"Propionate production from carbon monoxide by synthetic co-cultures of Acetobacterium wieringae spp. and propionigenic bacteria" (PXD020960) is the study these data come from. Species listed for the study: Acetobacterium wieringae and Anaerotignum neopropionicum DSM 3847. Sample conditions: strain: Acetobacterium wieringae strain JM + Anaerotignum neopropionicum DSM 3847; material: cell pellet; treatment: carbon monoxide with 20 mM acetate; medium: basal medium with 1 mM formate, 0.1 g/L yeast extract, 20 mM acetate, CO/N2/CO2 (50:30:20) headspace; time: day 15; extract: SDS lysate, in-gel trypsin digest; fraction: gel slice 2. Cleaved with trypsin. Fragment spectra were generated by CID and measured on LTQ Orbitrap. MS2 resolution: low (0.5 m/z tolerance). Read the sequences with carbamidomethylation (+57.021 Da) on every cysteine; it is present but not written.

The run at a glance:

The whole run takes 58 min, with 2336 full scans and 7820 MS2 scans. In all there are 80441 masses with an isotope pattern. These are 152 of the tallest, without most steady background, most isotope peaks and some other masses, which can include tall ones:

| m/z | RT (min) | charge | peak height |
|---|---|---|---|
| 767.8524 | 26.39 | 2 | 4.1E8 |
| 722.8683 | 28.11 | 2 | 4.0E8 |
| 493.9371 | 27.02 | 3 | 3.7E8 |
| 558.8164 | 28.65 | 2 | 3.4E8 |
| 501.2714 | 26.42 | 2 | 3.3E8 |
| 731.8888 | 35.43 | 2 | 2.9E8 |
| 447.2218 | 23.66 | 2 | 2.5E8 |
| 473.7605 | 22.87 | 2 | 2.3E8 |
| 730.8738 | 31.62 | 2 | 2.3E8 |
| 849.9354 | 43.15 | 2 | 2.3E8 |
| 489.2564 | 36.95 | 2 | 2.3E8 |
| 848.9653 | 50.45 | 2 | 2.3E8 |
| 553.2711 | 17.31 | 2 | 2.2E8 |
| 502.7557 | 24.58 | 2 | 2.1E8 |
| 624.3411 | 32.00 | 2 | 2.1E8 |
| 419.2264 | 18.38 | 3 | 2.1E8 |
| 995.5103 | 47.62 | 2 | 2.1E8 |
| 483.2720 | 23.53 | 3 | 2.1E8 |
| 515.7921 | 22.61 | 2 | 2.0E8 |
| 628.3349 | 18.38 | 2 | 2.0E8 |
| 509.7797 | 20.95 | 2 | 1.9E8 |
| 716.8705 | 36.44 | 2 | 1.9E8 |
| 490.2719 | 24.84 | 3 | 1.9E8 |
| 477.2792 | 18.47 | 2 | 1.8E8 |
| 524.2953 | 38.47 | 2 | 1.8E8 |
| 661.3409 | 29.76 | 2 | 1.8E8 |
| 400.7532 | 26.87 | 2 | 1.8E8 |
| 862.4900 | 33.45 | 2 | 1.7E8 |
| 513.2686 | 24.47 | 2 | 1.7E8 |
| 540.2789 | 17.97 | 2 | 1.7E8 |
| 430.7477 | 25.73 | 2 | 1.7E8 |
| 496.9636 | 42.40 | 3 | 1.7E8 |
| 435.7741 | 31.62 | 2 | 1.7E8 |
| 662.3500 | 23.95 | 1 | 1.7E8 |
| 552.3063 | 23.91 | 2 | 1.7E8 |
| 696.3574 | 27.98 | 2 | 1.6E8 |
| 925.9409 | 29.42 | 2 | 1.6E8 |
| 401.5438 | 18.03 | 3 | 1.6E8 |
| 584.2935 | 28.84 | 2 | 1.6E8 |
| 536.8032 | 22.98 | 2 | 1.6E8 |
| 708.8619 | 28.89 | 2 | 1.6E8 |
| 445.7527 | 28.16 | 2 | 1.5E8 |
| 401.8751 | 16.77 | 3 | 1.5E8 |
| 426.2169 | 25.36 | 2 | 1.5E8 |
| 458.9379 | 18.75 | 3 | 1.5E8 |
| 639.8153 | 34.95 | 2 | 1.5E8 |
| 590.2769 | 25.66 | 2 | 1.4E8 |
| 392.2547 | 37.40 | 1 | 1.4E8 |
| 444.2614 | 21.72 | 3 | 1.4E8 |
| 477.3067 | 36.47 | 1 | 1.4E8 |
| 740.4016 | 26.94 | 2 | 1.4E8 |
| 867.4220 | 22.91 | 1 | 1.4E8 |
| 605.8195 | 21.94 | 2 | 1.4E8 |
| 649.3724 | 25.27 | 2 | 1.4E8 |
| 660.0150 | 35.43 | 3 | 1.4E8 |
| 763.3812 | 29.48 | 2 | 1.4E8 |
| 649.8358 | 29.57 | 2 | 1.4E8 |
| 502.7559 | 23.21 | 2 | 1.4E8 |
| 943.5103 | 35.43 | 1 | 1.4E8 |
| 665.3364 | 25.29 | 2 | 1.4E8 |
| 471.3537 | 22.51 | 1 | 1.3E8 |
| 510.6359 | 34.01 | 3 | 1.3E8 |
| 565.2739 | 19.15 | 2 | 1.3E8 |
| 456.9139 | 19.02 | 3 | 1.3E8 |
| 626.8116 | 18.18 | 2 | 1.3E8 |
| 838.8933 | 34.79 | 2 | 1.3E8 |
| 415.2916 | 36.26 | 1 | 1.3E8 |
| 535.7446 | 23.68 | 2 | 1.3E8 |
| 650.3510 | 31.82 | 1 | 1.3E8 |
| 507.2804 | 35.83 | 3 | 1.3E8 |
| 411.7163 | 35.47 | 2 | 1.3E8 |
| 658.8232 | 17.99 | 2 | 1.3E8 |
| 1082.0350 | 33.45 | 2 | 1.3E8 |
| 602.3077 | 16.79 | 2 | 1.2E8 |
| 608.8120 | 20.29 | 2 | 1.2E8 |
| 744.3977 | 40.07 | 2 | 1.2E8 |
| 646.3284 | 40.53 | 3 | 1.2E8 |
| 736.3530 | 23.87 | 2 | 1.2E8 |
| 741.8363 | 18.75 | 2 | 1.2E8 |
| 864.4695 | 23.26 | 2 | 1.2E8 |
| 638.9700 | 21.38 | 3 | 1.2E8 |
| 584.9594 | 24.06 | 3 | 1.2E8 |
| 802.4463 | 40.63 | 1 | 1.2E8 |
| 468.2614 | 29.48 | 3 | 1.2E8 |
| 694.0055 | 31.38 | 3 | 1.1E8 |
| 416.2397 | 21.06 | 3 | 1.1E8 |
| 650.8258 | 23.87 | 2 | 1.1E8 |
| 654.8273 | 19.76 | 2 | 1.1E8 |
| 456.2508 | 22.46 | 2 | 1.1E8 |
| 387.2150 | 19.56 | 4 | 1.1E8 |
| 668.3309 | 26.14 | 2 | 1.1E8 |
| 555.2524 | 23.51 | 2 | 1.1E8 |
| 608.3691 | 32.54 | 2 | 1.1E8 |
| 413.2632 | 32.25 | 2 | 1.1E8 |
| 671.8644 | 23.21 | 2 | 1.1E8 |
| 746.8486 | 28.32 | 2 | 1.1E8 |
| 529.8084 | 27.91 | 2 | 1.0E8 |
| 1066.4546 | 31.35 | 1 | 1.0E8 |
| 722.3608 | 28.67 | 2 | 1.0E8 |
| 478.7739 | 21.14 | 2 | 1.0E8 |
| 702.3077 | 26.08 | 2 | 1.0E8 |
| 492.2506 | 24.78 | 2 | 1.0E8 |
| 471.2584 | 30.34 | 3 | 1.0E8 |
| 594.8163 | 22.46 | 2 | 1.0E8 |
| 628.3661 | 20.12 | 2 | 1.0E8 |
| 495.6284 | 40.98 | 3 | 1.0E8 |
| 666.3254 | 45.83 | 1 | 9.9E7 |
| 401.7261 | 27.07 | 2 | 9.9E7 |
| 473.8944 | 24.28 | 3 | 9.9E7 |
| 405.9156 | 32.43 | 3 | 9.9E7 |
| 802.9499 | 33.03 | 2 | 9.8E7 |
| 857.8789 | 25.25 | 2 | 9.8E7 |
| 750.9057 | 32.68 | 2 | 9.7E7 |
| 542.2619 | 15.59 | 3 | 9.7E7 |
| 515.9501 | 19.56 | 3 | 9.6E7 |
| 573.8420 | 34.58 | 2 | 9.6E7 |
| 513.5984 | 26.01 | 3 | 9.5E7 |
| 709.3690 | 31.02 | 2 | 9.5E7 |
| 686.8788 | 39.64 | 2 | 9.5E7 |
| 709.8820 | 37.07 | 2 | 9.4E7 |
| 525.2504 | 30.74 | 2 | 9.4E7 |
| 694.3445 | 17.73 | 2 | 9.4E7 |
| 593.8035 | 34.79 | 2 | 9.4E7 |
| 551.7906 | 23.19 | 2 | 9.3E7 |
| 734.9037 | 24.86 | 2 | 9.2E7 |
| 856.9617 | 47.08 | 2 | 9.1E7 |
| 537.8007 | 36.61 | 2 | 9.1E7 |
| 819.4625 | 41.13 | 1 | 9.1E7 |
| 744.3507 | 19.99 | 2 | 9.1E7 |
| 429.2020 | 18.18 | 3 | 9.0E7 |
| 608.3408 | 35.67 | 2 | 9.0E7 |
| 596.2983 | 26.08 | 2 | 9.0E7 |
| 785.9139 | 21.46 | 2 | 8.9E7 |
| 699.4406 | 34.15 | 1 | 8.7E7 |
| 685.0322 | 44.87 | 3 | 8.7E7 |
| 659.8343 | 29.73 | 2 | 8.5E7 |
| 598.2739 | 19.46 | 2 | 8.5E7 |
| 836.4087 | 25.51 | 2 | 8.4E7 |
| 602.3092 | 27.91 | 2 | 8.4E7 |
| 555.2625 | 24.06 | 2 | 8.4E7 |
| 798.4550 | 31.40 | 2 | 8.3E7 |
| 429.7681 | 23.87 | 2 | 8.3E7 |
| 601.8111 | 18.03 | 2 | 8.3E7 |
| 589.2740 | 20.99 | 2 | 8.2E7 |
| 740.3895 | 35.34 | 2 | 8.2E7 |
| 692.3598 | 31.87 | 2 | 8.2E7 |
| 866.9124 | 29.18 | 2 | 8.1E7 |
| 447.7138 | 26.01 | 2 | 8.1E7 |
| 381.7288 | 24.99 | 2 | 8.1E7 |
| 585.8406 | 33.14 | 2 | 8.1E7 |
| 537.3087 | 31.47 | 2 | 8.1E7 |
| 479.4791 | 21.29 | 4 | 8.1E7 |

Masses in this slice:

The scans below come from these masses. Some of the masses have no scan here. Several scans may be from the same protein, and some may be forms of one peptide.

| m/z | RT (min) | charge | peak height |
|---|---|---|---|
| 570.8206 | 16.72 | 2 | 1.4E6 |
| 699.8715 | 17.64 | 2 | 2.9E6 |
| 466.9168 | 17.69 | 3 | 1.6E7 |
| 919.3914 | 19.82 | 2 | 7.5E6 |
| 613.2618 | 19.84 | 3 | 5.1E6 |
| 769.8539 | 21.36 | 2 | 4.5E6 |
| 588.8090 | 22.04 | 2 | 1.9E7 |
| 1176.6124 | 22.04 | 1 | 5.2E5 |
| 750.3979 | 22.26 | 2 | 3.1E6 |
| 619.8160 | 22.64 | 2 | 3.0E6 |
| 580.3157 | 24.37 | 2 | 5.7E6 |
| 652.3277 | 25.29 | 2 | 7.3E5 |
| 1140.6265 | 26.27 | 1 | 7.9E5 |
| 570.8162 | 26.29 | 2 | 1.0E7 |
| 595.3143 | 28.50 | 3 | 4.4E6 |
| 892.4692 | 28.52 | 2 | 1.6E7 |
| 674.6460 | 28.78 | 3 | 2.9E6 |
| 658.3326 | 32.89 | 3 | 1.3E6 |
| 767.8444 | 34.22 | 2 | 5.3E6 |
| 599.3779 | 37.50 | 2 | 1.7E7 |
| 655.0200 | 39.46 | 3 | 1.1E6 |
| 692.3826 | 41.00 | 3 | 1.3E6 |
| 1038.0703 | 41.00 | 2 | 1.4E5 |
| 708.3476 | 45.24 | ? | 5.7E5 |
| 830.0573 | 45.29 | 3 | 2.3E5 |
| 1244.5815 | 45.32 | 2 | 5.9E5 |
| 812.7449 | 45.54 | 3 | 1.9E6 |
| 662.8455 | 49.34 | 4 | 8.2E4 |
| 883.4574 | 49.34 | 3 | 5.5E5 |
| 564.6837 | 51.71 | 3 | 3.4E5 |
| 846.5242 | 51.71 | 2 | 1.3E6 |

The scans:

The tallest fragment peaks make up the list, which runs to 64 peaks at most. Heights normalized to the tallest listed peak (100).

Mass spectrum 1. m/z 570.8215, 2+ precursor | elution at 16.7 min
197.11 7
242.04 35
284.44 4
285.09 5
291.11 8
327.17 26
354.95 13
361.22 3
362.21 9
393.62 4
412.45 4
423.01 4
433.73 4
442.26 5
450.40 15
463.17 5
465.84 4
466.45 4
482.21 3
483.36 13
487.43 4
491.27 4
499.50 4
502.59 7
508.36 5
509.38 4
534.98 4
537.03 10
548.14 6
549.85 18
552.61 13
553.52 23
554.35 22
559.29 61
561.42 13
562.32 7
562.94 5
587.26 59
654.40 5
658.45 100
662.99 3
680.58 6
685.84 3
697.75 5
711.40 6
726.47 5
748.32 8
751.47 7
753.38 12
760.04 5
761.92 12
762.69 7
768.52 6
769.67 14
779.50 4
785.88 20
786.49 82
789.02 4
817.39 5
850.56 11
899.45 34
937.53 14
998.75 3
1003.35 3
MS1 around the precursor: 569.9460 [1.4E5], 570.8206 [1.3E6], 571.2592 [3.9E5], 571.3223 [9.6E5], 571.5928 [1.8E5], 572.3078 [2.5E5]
Peak assignments: 291.11 y(3) +SGK, 362.21 y(4) +A, 587.26 y(6) +PQ, 658.45 y(7) +A, 786.49 y(8) +Q, 899.45 y(9) +I, 450.40 y(9)++, 242.04 b(3) +AAV, 354.95 b(4) +I, 483.36 b(5) +Q, 779.50 b(8) +APQ, 850.56 b(9) +A, 937.53 b(10) +S, 768.52 y(8)-H2O, 327.17 a(4), 751.47 a(8)
Leading candidate: AAVIQAPQASGK
Estimated probability: 0.99
Source protein: Protein-glutamine gamma-glutamyltransferase (tgpA, A0A136WFL7, Anaerotignum neopropionicum)

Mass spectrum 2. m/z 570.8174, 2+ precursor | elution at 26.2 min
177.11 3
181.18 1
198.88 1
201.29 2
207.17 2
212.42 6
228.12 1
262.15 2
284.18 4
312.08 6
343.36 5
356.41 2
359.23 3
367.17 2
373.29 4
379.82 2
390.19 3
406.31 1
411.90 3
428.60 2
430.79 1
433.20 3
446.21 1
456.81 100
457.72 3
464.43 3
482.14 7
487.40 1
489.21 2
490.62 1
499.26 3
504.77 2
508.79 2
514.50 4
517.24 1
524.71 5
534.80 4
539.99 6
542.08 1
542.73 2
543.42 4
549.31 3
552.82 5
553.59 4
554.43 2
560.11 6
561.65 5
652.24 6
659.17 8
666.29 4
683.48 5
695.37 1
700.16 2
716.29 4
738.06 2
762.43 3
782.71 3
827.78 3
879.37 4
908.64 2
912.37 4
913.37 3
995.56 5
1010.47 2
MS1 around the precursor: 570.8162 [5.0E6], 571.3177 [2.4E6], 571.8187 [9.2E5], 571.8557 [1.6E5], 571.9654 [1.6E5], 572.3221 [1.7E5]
Peak assignments: 262.15 y(2) +DK, 390.19 y(3) +Q, 489.21 y(4) +V, 560.11 y(5) +A, 659.17 y(6) +V, 912.37 y(9) +PGV, 456.81 y(9)++, 482.14 b(5), 652.24 b(7) +VA, 879.37 b(9) +VQ, 561.65 precursor-H2O++
Leading candidate: DLPGVVAVQDK
Estimated probability: 0.99
Source protein: Phosphoglycerate kinase (pgk, A0A136WDD3, Anaerotignum neopropionicum)

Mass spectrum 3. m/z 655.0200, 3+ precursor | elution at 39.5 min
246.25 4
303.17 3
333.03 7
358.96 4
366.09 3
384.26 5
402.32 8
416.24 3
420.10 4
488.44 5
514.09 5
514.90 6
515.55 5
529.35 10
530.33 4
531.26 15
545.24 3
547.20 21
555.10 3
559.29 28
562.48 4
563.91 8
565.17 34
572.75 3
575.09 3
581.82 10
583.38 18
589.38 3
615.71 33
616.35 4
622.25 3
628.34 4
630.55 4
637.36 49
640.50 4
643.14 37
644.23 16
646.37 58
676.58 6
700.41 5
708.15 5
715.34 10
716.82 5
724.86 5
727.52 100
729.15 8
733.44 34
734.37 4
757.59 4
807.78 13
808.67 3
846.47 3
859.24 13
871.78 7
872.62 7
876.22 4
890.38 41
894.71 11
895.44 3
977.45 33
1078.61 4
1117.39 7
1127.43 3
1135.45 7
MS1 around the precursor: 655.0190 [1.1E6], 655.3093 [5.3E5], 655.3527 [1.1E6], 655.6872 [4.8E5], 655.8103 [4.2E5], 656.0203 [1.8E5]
Peak assignments: 246.25 y(2) +AR, 589.38 y(5) +TEI, 733.44 y(7) +GS, 846.47 y(8) +L, 531.26 b(5), 628.34 b(6) +P, 559.29 b(11)++, 615.71 b(12)++ +L, 859.24 b(17)++, 894.71 b(18)++ +A, 715.34 y(7)-H2O, 529.35 y(11)-H2O++, 734.37 y(7) isotope
Leading candidate: VAM[Oxidation]NVPIFTGALGSTEIAR
Estimated probability: 0.90
Source protein: FMN-binding glutamate synthase family protein (FXB42_14360, A0A5D0WJH8, Acetobacterium wieringae)

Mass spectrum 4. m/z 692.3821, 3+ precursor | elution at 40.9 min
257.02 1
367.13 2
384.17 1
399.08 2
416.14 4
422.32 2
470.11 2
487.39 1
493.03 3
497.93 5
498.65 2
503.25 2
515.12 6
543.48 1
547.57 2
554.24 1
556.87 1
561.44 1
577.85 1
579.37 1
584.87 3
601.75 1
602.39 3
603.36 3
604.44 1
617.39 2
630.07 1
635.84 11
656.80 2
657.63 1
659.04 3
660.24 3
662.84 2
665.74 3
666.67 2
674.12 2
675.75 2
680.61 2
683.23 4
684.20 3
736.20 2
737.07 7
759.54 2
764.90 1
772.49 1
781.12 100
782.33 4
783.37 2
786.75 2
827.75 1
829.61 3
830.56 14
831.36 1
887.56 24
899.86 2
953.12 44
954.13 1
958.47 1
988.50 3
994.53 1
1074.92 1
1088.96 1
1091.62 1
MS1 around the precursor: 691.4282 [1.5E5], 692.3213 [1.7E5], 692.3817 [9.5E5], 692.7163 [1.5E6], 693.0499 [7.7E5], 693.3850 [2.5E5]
Peak assignments: 602.39 y(12)++, 675.75 y(13)++ +F, 781.12 y(15)++ +PI, 830.56 y(16)++ +V, 887.56 y(17)++ +N, 953.12 y(18)++ +M, 635.84 y(18)+++, 988.50 y(19)++ +A, 416.14 b(4)
Leading candidate: VAMNVPIFTGALGSTEIARK
Estimated probability: 0.90
Source protein: FMN-binding glutamate synthase family protein (FXB42_14360, A0A5D0WJH8, Acetobacterium wieringae)

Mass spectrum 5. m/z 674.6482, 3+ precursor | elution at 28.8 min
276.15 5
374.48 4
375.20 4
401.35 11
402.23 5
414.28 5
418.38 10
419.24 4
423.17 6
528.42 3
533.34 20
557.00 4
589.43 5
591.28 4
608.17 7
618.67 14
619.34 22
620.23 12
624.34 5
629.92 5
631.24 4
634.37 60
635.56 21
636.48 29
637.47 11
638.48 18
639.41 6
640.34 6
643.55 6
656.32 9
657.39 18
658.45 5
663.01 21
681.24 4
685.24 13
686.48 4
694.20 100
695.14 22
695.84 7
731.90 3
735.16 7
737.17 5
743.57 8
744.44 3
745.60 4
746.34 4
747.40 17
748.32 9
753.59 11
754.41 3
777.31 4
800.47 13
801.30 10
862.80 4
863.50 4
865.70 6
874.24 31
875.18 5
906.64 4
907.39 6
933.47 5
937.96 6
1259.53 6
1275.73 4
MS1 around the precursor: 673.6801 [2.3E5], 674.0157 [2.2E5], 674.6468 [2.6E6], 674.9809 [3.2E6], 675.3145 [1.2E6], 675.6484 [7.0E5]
Peak assignments: 418.38 y(3) +ENR, 533.34 y(4) +D, 634.37 y(5) +T, 747.40 y(6) +I, 933.47 y(8) +GE, 694.20 y(12)++, 743.57 y(13)++ +V, 800.47 y(14)++ +N, 874.24 y(15)++ +F, 276.15 b(2) +CD, 423.17 b(3) +F, 1275.73 b(11), 638.48 b(11)++, 745.60 b(13)++ +IT, 401.35 y(3)-NH3, 619.34 b(5)-NH3, 636.48 b(5) or y(11)-H2O++, 419.24 y(3) isotope, 620.23 b(5)-NH3 isotope, 635.56 y(5) isotope, 748.32 y(6) isotope
Leading candidate: CDFNVPLKDGEITDENR
Estimated probability: 0.99
Source protein: Phosphoglycerate kinase (pgk, A0A136WDD3, Anaerotignum neopropionicum)

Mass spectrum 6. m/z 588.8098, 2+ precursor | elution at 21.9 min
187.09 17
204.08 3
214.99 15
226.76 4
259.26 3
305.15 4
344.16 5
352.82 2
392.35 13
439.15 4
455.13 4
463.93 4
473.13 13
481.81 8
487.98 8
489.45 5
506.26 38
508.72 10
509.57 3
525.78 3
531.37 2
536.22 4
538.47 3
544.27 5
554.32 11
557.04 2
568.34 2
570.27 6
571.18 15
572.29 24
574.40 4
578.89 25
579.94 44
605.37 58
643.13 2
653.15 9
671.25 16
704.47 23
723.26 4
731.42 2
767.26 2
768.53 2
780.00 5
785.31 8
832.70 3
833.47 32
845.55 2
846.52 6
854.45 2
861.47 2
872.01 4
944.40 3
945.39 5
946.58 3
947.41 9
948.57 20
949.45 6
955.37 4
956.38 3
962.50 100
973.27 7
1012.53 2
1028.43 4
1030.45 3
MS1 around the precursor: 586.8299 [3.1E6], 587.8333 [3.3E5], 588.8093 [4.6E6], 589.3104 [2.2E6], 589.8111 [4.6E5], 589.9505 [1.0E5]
Peak assignments: 204.08 y(2) +GK, 305.15 y(3) +T, 392.35 y(4) +S, 506.26 y(5) +N, 605.37 y(6) +V, 704.47 y(7) +V, 833.47 y(8) +E, 962.50 y(9) +E, 481.81 y(9)++, 214.99 b(2) +TL, 344.16 b(3) +E, 473.13 b(4) +E, 572.29 b(5) +V, 671.25 b(6) +V, 785.31 b(7) +N, 1030.45 b(10) +STG, 944.40 y(9)-H2O, 455.13 b(4)-H2O, 554.32 b(5)-H2O, 854.45 b(8)-H2O, 1012.53 b(10)-H2O, 187.09 a(2) or y(2)-NH3, 579.94 precursor-H2O++
Leading candidate: TLEEVVNSTGK
Estimated probability: 0.99
Source protein: Methyl-accepting chemotaxis protein I (tsr, A0A136WDW7, Anaerotignum neopropionicum)

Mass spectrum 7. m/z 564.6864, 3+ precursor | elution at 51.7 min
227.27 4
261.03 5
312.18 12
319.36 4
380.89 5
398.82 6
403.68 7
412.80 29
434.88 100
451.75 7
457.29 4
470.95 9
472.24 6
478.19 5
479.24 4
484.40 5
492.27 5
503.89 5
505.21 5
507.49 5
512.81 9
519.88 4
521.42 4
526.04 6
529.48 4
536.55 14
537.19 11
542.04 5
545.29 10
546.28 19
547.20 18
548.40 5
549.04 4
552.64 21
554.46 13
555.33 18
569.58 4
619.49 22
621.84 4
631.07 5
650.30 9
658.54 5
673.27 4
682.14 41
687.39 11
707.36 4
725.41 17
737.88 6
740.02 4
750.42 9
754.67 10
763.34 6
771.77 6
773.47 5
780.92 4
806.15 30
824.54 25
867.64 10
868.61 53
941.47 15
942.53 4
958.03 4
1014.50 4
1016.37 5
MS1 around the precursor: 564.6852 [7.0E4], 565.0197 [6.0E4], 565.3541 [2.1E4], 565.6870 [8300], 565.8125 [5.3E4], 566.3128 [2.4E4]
Peak assignments: 319.36 y(3) +TAK, 545.29 y(5) +LL, 658.54 y(6) +I, 868.61 y(8) +PI, 434.88 y(8)++, 484.40 y(9)++ +V, 512.81 y(10)++ +G, 569.58 y(11)++ +L, 682.14 y(13)++ +PQ, 555.33 b(5), 725.41 b(7) +LG, 824.54 b(8) +V, 412.80 b(8)++, 631.07 b(12)++, 687.39 b(13)++ +L, 312.18 b(3)-H2O, 537.19 b(5)-H2O, 650.30 b(6)-H2O, 707.36 b(7)-H2O
Leading candidate: ELSPQLGVPIILLTAK
Estimated probability: 0.99
Source protein: Stage 0 sporulation protein A homolog (yycF_1, A0A1F2PLZ5, Acetobacterium wieringae)

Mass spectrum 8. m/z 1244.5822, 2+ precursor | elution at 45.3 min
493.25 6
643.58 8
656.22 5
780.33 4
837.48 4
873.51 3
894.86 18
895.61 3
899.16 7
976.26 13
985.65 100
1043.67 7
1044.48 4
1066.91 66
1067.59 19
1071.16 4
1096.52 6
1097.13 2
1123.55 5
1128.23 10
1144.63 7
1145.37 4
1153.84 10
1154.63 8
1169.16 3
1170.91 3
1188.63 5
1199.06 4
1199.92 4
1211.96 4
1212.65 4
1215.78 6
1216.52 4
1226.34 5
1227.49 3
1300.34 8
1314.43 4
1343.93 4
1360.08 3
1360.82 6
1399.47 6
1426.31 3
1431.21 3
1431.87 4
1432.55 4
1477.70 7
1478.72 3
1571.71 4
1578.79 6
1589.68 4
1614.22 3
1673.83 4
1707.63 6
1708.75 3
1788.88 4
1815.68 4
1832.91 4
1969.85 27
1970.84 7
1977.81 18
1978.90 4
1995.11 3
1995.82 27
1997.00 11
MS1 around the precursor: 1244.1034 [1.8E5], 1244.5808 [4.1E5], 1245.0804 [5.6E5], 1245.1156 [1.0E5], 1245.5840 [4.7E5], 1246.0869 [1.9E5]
Peak assignments: 493.25 y(4), 656.22 y(5) +Y, 1071.16 y(9), 1128.23 y(10) +G, 1300.34 y(12) +TA, 1969.85 y(19), 985.65 y(19)++, 1066.91 y(20)++ +Y, 1123.55 y(21)++ +I, 1188.63 b(11), 1589.68 b(16), 1832.91 b(18) +KD, 1995.82 b(19) +Y, 1153.84 b(22)++ +PVD, 976.26 y(19)-H2O++, 1977.81 b(19)-H2O, 1970.84 y(19) isotope, 1997.00 b(19) isotope
Leading candidate: ELIYPGPFGDVTAGGDKDYPVDY
Estimated probability: 0.99
Source protein: FMN-binding glutamate synthase family protein (FXB42_14360, A0A5D0WJH8, Acetobacterium wieringae)

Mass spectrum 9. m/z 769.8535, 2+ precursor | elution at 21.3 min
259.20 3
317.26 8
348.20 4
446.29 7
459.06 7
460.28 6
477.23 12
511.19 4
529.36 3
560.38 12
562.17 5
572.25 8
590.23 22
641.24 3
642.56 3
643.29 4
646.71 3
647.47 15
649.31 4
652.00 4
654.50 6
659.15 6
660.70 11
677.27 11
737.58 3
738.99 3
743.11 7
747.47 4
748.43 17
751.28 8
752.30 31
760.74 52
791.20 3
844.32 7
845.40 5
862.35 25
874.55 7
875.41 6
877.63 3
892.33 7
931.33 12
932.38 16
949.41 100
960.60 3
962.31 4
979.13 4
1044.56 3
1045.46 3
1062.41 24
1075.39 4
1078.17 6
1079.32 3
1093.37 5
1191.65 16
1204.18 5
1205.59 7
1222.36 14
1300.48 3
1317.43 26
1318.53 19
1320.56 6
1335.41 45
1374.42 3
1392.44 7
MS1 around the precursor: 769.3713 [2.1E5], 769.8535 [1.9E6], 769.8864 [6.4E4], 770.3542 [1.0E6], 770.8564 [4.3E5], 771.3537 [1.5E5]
Peak assignments: 317.26 y(3) +IGK, 446.29 y(4) +E, 560.38 y(5) +N, 647.47 y(6) +S, 748.43 y(7) +T, 862.35 y(8) +N, 949.41 y(9) +S, 1062.41 y(10) +I, 1191.65 y(11) +E, 1320.56 y(12) +E, 660.70 y(12)++, 348.20 b(3) +SME, 477.23 b(4) +E, 590.23 b(5) +I, 677.27 b(6) +S, 791.20 b(7) +N, 892.33 b(8) +T, 1093.37 b(10) +SN, 1222.36 b(11) +E, 1335.41 b(12) +I, 1392.44 b(13) +G, 844.32 y(8)-H2O, 931.33 y(9)-H2O, 932.38 y(9)-NH3, 1044.56 y(10)-H2O, 459.06 b(4)-H2O, 572.25 b(5)-H2O, 659.15 b(6)-H2O, 962.31 b(9)-NH3, 1075.39 b(10)-H2O, 1205.59 b(11)-NH3, 1317.43 b(12)-H2O, 562.17 a(5), 649.31 a(6), 760.74 precursor-H2O++
Leading candidate: SMEEISNTSNEIGK
Estimated probability: 0.99
Source protein: Methyl-accepting chemotaxis protein I (tsr, A0A136WDW7, Anaerotignum neopropionicum)

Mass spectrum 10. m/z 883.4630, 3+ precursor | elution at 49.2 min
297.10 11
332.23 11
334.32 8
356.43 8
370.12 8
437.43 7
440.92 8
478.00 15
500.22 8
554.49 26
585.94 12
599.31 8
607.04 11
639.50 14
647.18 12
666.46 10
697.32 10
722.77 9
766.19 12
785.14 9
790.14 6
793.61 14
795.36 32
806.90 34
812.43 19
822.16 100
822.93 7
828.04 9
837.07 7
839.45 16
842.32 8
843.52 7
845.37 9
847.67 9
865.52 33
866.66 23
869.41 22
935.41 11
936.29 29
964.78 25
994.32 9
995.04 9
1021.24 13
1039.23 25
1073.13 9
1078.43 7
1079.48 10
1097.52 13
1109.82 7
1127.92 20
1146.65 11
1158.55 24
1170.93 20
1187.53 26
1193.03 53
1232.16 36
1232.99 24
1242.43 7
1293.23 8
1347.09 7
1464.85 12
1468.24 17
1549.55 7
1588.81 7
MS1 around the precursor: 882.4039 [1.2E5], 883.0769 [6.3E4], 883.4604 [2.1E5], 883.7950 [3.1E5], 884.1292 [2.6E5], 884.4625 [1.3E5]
Peak assignments: 554.49 y(9)++, 806.90 y(14)++, 842.32 y(15)++ +A, 964.78 y(17)++ +DE, 1021.24 y(18)++ +L, 1232.16 y(22)++, 822.16 y(22)+++, 1187.53 b(22)++
Leading candidate: NAPIVLLDEATAFADPENEHLIQK
Estimated probability: 0.90
Source protein: Lipid A export ATP-binding/permease protein MsbA (msbA, A0A136WCI6, Anaerotignum neopropionicum)

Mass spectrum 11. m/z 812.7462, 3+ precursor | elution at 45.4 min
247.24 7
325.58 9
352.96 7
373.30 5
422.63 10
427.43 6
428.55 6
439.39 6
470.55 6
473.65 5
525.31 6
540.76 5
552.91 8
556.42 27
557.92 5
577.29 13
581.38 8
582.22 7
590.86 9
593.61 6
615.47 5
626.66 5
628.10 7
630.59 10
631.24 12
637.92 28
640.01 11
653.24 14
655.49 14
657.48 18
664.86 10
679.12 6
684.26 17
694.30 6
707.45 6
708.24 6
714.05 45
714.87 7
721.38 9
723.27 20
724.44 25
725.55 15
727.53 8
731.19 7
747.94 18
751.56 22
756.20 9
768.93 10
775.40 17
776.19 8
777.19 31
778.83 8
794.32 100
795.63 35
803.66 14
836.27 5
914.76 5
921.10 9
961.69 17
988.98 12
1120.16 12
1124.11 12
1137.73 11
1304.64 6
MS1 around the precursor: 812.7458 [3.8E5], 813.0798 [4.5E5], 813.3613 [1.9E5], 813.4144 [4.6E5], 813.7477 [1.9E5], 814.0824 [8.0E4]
Peak assignments: none
Leading candidate: none found

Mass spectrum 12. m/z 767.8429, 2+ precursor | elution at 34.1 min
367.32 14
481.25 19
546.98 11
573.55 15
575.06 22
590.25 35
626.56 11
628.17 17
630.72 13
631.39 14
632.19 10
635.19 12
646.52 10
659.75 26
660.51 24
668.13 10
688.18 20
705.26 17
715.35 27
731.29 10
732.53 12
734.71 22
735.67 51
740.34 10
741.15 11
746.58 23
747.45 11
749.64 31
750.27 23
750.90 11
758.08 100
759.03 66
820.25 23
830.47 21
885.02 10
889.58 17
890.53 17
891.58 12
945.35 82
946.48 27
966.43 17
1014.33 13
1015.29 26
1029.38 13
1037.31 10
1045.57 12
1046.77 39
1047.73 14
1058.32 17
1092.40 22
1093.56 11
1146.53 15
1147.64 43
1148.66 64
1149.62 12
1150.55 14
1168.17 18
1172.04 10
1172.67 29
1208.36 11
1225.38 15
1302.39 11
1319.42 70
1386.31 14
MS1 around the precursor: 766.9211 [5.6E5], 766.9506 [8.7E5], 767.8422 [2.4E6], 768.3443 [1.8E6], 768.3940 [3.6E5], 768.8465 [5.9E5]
Peak assignments: 367.32 y(3) +GKY, 481.25 y(4) +N, 628.17 y(5) +F, 715.35 y(6) +S, 830.47 y(7) +D, 945.35 y(8) +D, 1058.32 y(9) +L, 1172.67 y(10) +N, 1319.42 y(11) +F, 590.25 b(5), 705.26 b(6) +D, 820.25 b(7) +D, 1225.38 b(11), 1150.55 b(10)-H2O, 946.48 y(8) isotope
Leading candidate: SQFNLDDSFNGKY
Estimated probability: 0.99
Source protein: Methyl-accepting chemotaxis protein I (tsr, A0A136WDW7, Anaerotignum neopropionicum)

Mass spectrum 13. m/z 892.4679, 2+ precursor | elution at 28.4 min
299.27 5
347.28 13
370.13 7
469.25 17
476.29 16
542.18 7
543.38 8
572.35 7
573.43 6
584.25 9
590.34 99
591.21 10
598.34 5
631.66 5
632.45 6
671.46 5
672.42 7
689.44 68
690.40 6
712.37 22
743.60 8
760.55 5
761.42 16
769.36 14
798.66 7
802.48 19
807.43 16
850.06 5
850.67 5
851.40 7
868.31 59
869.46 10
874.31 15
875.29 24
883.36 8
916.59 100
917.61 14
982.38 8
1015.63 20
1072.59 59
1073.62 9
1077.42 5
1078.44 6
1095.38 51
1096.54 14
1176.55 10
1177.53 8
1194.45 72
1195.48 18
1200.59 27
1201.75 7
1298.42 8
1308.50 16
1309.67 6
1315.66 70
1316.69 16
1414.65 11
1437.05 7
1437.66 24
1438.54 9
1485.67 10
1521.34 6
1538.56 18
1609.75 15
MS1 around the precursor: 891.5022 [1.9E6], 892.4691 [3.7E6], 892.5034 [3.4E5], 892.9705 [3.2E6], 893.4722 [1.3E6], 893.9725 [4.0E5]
Peak assignments: 347.28 y(3) +TAR, 476.29 y(4) +E, 590.34 y(5) +N, 689.44 y(6) +V, 802.48 y(7) +I, 916.59 y(8) +N, 1015.63 y(9) +V, 1072.59 y(10) +G, 1200.59 y(11) +Q, 1315.66 y(12) +D, 1414.65 y(13) +V, 1485.67 y(14) +A, 743.60 y(14)++, 807.43 y(15)++ +Q, 299.27 b(3) +AVQ, 370.13 b(4) +A, 469.25 b(5) +V, 584.25 b(6) +D, 712.37 b(7) +Q, 769.36 b(8) +G, 868.31 b(9) +V, 982.38 b(10) +N, 1095.38 b(11) +I, 1194.45 b(12) +V, 1308.50 b(13) +N, 1437.66 b(14) +E, 1538.56 b(15) +T, 1609.75 b(16) +A, 572.35 y(5)-H2O, 671.46 y(6)-H2O, 672.42 y(6)-NH3, 851.40 b(9)-NH3, 1077.42 b(11)-H2O, 1078.44 b(11)-NH3, 1176.55 b(12)-H2O, 883.36 precursor-H2O++, 591.21 y(5) isotope, 690.40 y(6) isotope, 869.46 b(9) isotope, 917.61 y(8) isotope, 1073.62 y(10) isotope, 1096.54 b(11) isotope, 1195.48 b(12) isotope, 1201.75 y(11) isotope, 1309.67 b(13) isotope, 1316.69 y(12) isotope, 1438.54 b(14) isotope
Leading candidate: AVQAVDQGVNIVNETAR
Estimated probability: 0.99
Source protein: Methyl-accepting chemotaxis protein I (tsr, A0A136WDW7, Anaerotignum neopropionicum)

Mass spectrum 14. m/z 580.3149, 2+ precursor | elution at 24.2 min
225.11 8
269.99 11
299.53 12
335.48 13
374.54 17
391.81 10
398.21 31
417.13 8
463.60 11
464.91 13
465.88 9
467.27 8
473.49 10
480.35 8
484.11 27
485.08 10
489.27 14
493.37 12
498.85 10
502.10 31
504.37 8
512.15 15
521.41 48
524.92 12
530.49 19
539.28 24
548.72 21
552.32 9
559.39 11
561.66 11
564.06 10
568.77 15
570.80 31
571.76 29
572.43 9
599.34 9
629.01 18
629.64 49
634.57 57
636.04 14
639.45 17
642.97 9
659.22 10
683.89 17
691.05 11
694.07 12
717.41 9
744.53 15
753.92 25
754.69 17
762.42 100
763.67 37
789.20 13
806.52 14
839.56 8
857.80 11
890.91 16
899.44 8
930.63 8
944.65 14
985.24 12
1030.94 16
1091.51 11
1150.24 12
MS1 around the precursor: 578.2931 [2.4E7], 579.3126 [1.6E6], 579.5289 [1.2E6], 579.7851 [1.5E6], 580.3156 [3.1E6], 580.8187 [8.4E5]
Peak assignments: 374.54 y(4), 521.41 y(5) +M[Oxidation], 634.57 y(6) +L, 762.42 y(7) +Q, 398.21 b(4), 639.45 b(6) +QL, 504.37 y(5)-NH3, 839.56 b(8)-H2O
Leading candidate: VGLQQLM[Oxidation]AGAR
Estimated probability: 0.99
Source protein: FMN-binding glutamate synthase family protein (FXB42_14360, A0A5D0WJH8, Acetobacterium wieringae)

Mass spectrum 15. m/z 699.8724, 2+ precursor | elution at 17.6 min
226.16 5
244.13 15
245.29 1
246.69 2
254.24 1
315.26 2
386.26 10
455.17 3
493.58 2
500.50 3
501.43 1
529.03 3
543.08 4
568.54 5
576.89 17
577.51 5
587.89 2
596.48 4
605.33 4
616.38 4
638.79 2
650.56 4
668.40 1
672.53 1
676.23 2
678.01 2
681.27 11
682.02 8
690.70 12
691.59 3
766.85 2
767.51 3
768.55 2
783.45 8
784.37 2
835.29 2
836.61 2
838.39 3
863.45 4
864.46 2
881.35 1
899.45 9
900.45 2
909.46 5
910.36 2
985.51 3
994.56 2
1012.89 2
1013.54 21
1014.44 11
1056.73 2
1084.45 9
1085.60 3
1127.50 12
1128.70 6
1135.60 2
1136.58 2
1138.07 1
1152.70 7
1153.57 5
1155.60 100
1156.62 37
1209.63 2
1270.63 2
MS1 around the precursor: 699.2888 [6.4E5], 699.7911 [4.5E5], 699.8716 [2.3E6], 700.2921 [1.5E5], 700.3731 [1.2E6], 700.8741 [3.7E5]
Peak assignments: 244.13 y(2) +PK, 315.26 y(3) +A, 386.26 y(4) +A, 616.38 y(6) +TE, 899.45 y(9) +PGE, 1152.70 y(11) +PR, 576.89 y(11)++, 650.56 y(12)++ +F, 783.45 b(7), 1013.54 b(9) +TE, 1084.45 b(10) +A, 1155.60 b(11) +A, 226.16 y(2)-H2O, 985.51 a(9), 690.70 precursor-H2O++, 900.45 y(9) isotope, 1014.44 b(9) isotope, 1085.60 b(10) isotope, 1153.57 y(11) isotope, 1156.62 b(11) isotope
Leading candidate: VFPRPGETEAAPK
Estimated probability: 0.99
Source protein: Methyl-accepting chemotaxis protein I (tsr, A0A136WDW7, Anaerotignum neopropionicum)

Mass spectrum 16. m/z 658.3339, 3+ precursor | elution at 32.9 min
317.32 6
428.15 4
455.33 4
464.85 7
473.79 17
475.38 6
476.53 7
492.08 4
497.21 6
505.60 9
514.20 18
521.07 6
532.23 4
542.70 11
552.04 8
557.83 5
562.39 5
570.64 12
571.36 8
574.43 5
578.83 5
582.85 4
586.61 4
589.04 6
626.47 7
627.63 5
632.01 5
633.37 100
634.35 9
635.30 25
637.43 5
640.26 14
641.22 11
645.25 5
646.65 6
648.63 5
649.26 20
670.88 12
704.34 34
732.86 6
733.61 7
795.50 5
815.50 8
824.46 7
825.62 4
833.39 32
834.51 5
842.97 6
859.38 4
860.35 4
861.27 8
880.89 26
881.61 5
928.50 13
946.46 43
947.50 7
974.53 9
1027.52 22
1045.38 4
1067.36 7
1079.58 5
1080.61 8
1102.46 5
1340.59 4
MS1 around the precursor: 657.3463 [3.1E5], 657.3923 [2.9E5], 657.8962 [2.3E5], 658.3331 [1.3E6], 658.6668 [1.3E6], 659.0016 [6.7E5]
Peak assignments: 633.37 y(5), 704.34 y(6) +A, 833.39 y(7) +E, 946.46 y(8) +I, 473.79 y(8)++, 589.04 y(10)++ +MV, 824.46 y(14)++, 880.89 y(15)++ +L, 928.50 b(8), 570.64 b(10)++ +VI, 635.30 b(11)++ +E, 670.88 b(12)++ +A, 514.20 b(9)++ or y(9)-H2O++, 815.50 y(14)-H2O++ or y(7)-H2O, 1027.52 b(9) or y(9)-H2O, 634.35 y(5) isotope, 834.51 y(7) isotope, 947.50 y(8) isotope
Leading candidate: LVLDKNNMVIEAPDMDR
Estimated probability: 0.99
Source protein: FMN-binding glutamate synthase family protein (FXB42_14360, A0A5D0WJH8, Acetobacterium wieringae)

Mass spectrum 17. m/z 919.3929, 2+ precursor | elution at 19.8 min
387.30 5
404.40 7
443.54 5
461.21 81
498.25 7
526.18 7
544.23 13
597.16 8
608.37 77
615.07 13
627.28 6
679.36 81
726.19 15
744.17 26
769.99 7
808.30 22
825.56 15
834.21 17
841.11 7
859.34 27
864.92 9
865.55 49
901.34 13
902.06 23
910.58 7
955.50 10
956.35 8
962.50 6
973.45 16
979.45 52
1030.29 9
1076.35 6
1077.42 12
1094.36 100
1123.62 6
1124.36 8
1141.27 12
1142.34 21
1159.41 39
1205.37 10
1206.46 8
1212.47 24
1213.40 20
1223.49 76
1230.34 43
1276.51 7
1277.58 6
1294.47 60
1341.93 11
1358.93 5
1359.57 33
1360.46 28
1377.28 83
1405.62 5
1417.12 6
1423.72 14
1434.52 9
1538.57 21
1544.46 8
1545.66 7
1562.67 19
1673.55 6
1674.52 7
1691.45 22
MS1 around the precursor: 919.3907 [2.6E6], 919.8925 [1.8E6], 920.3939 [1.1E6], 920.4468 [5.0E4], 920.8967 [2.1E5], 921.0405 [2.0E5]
Peak assignments: 404.40 y(3) +QEK, 461.21 y(4) +G, 608.37 y(5) +F, 679.36 y(6) +A, 808.30 y(7) +E, 865.55 y(8) +G, 979.45 y(9) +N, 1094.36 y(10) +D, 1223.49 y(11) +E, 1294.47 y(12) +A, 1423.72 y(13) +E, 1538.57 y(14) +D, 769.99 y(14)++, 834.21 y(15)++ +E, 544.23 b(5), 615.07 b(6) +A, 744.17 b(7) +E, 859.34 b(8) +D, 973.45 b(9) +N, 1030.29 b(10) +G, 1159.41 b(11) +E, 1230.34 b(12) +A, 1377.28 b(13) +F, 1434.52 b(14) +G, 1562.67 b(15) +Q, 1691.45 b(16) +E, 962.50 y(9)-NH3, 1076.35 y(10)-H2O, 1077.42 y(10)-NH3, 1205.37 y(11)-H2O, 1276.51 y(12)-H2O, 1405.62 y(13)-H2O, 825.56 y(15)-H2O++, 526.18 b(5)-H2O, 597.16 b(6)-H2O, 726.19 b(7)-H2O, 841.11 b(8)-H2O, 955.50 b(9)-H2O, 1141.27 b(11)-H2O, 1142.34 b(11)-NH3, 1212.47 b(12)-H2O, 1359.57 b(13)-H2O, 1544.46 b(15)-H2O, 1673.55 b(16)-H2O, 1674.52 b(16)-NH3, 910.58 precursor-H2O++, 1206.46 y(11)-H2O isotope
Leading candidate: AVEDEAEDNGEAFGQEK
Estimated probability: 0.99
Source protein: Methyl-accepting chemotaxis protein I (tsr, A0A136WDW7, Anaerotignum neopropionicum)

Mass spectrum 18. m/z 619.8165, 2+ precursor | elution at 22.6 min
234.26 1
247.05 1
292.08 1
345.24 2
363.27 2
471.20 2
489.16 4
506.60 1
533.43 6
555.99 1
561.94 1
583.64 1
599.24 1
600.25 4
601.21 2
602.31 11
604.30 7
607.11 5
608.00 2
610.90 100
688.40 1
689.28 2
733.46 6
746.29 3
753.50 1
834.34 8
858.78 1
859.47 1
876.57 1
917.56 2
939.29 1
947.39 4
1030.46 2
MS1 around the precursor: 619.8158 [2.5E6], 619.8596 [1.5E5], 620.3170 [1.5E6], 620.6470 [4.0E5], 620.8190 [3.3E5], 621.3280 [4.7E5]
Peak assignments: 234.26 y(2) +SK, 363.27 y(3) +E, 533.43 y(5) +GI, 604.30 y(6) +A, 733.46 y(7) +E, 834.34 y(8) +T, 947.39 y(9) +L, 345.24 y(3)-H2O, 489.16 b(4)-NH3, 689.28 b(6)-NH3, 746.29 b(7)-NH3, 610.90 precursor-H2O++
Leading candidate: QYLTEAGIESK
Estimated probability: 0.99
Source protein: ABC transporter substrate binding protein (CLNEO_05840, A0A136WIT1, Anaerotignum neopropionicum)

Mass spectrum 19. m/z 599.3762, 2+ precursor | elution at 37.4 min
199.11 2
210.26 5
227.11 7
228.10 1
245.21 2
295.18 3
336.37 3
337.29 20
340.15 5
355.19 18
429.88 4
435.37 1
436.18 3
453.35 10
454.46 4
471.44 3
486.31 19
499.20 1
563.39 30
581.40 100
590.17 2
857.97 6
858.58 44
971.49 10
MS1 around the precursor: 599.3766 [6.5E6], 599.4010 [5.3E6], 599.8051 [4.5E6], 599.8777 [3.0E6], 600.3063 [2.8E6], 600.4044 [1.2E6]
Peak assignments: 858.58 y(8), 429.88 y(8)++, 971.49 y(9) +L, 486.31 y(9)++, 227.11 b(2) +LL, 340.15 b(3) +L, 199.11 a(2)
Leading candidate: LLLPADTIITK
Estimated probability: 0.60
Other contenders: none of these 0.40
Source protein: Phosphoglycerate kinase (pgk, A0A136WDD3, Anaerotignum neopropionicum), if the peptide is right

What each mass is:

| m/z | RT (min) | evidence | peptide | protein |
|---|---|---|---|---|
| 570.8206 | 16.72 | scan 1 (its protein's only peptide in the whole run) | AAVIQAPQASGK | tgpA (rests on one peptide) |
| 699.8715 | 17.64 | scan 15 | VFPRPGETEAAPK | tsr |
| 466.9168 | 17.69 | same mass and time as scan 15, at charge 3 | VFPRPGETEAAPK | tsr |
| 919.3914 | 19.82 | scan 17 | AVEDEAEDNGEAFGQEK | tsr |
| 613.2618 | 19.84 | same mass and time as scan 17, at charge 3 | AVEDEAEDNGEAFGQEK | tsr |
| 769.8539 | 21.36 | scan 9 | SMEEISNTSNEIGK | tsr |
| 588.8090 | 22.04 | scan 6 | TLEEVVNSTGK | tsr |
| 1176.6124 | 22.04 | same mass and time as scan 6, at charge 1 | TLEEVVNSTGK | tsr |
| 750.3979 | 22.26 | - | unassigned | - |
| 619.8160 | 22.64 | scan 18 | QYLTEAGIESK | ABC transporter substrate binding protein (A0A136WIT1) |
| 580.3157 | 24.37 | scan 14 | VGLQQLM[Oxidation]AGAR | FMN-binding glutamate synthase family protein (A0A5D0WJH8) |
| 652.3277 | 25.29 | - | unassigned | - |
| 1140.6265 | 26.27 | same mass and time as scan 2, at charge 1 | DLPGVVAVQDK | pgk |
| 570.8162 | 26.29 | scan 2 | DLPGVVAVQDK | pgk |
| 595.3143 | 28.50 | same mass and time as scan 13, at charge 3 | AVQAVDQGVNIVNETAR | tsr |
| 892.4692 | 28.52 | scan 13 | AVQAVDQGVNIVNETAR | tsr |
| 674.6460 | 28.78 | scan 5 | CDFNVPLKDGEITDENR | pgk |
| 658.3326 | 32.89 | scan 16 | LVLDKNNMVIEAPDMDR | FMN-binding glutamate synthase family protein (A0A5D0WJH8) |
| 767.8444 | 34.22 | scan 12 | SQFNLDDSFNGKY | tsr |
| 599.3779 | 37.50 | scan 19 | LLLPADTIITK (uncertain) | pgk, if the peptide is right |
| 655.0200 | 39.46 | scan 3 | VAM[Oxidation]NVPIFTGALGSTEIAR | FMN-binding glutamate synthase family protein (A0A5D0WJH8) |
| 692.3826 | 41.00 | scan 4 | VAMNVPIFTGALGSTEIARK | FMN-binding glutamate synthase family protein (A0A5D0WJH8) |
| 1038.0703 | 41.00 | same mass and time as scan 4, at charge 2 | VAMNVPIFTGALGSTEIARK | FMN-binding glutamate synthase family protein (A0A5D0WJH8) |
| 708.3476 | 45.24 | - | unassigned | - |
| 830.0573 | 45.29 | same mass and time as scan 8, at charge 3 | ELIYPGPFGDVTAGGDKDYPVDY | FMN-binding glutamate synthase family protein (A0A5D0WJH8) |
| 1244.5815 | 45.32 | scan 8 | ELIYPGPFGDVTAGGDKDYPVDY | FMN-binding glutamate synthase family protein (A0A5D0WJH8) |
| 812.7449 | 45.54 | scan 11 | unassigned | - |
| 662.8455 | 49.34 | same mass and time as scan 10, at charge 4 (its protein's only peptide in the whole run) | NAPIVLLDEATAFADPENEHLIQK | msbA (rests on one peptide) |
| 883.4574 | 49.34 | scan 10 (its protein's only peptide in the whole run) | NAPIVLLDEATAFADPENEHLIQK | msbA (rests on one peptide) |
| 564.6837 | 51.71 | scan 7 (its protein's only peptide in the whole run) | ELSPQLGVPIILLTAK | Stage 0 sporulation protein A homolog (A0A1F2PLZ5) (rests on one peptide) |
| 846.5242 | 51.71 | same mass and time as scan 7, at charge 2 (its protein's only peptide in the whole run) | ELSPQLGVPIILLTAK | Stage 0 sporulation protein A homolog (A0A1F2PLZ5) (rests on one peptide) |

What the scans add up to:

- Scans 2 and 5: 2 peptides of Phosphoglycerate kinase (pgk, A0A136WDD3, Anaerotignum neopropionicum). These scans cover residues 21-37 and 387-397 of its 397 residues. Scan 19 may belong here too.
- Scans 3, 4, 8, 14 and 16: 5 peptides of FMN-binding glutamate synthase family protein (FXB42_14360, A0A5D0WJH8, Acetobacterium wieringae). These scans cover residues 50-72, 115-134, 163-179 and 478-488 of its 530 residues.
- Scans 6, 9, 12, 13, 15 and 17: 6 peptides of Methyl-accepting chemotaxis protein I (tsr, A0A136WDW7, Anaerotignum neopropionicum). These scans cover residues 153-165, 412-425, 486-513 and 585-614 of its 614 residues.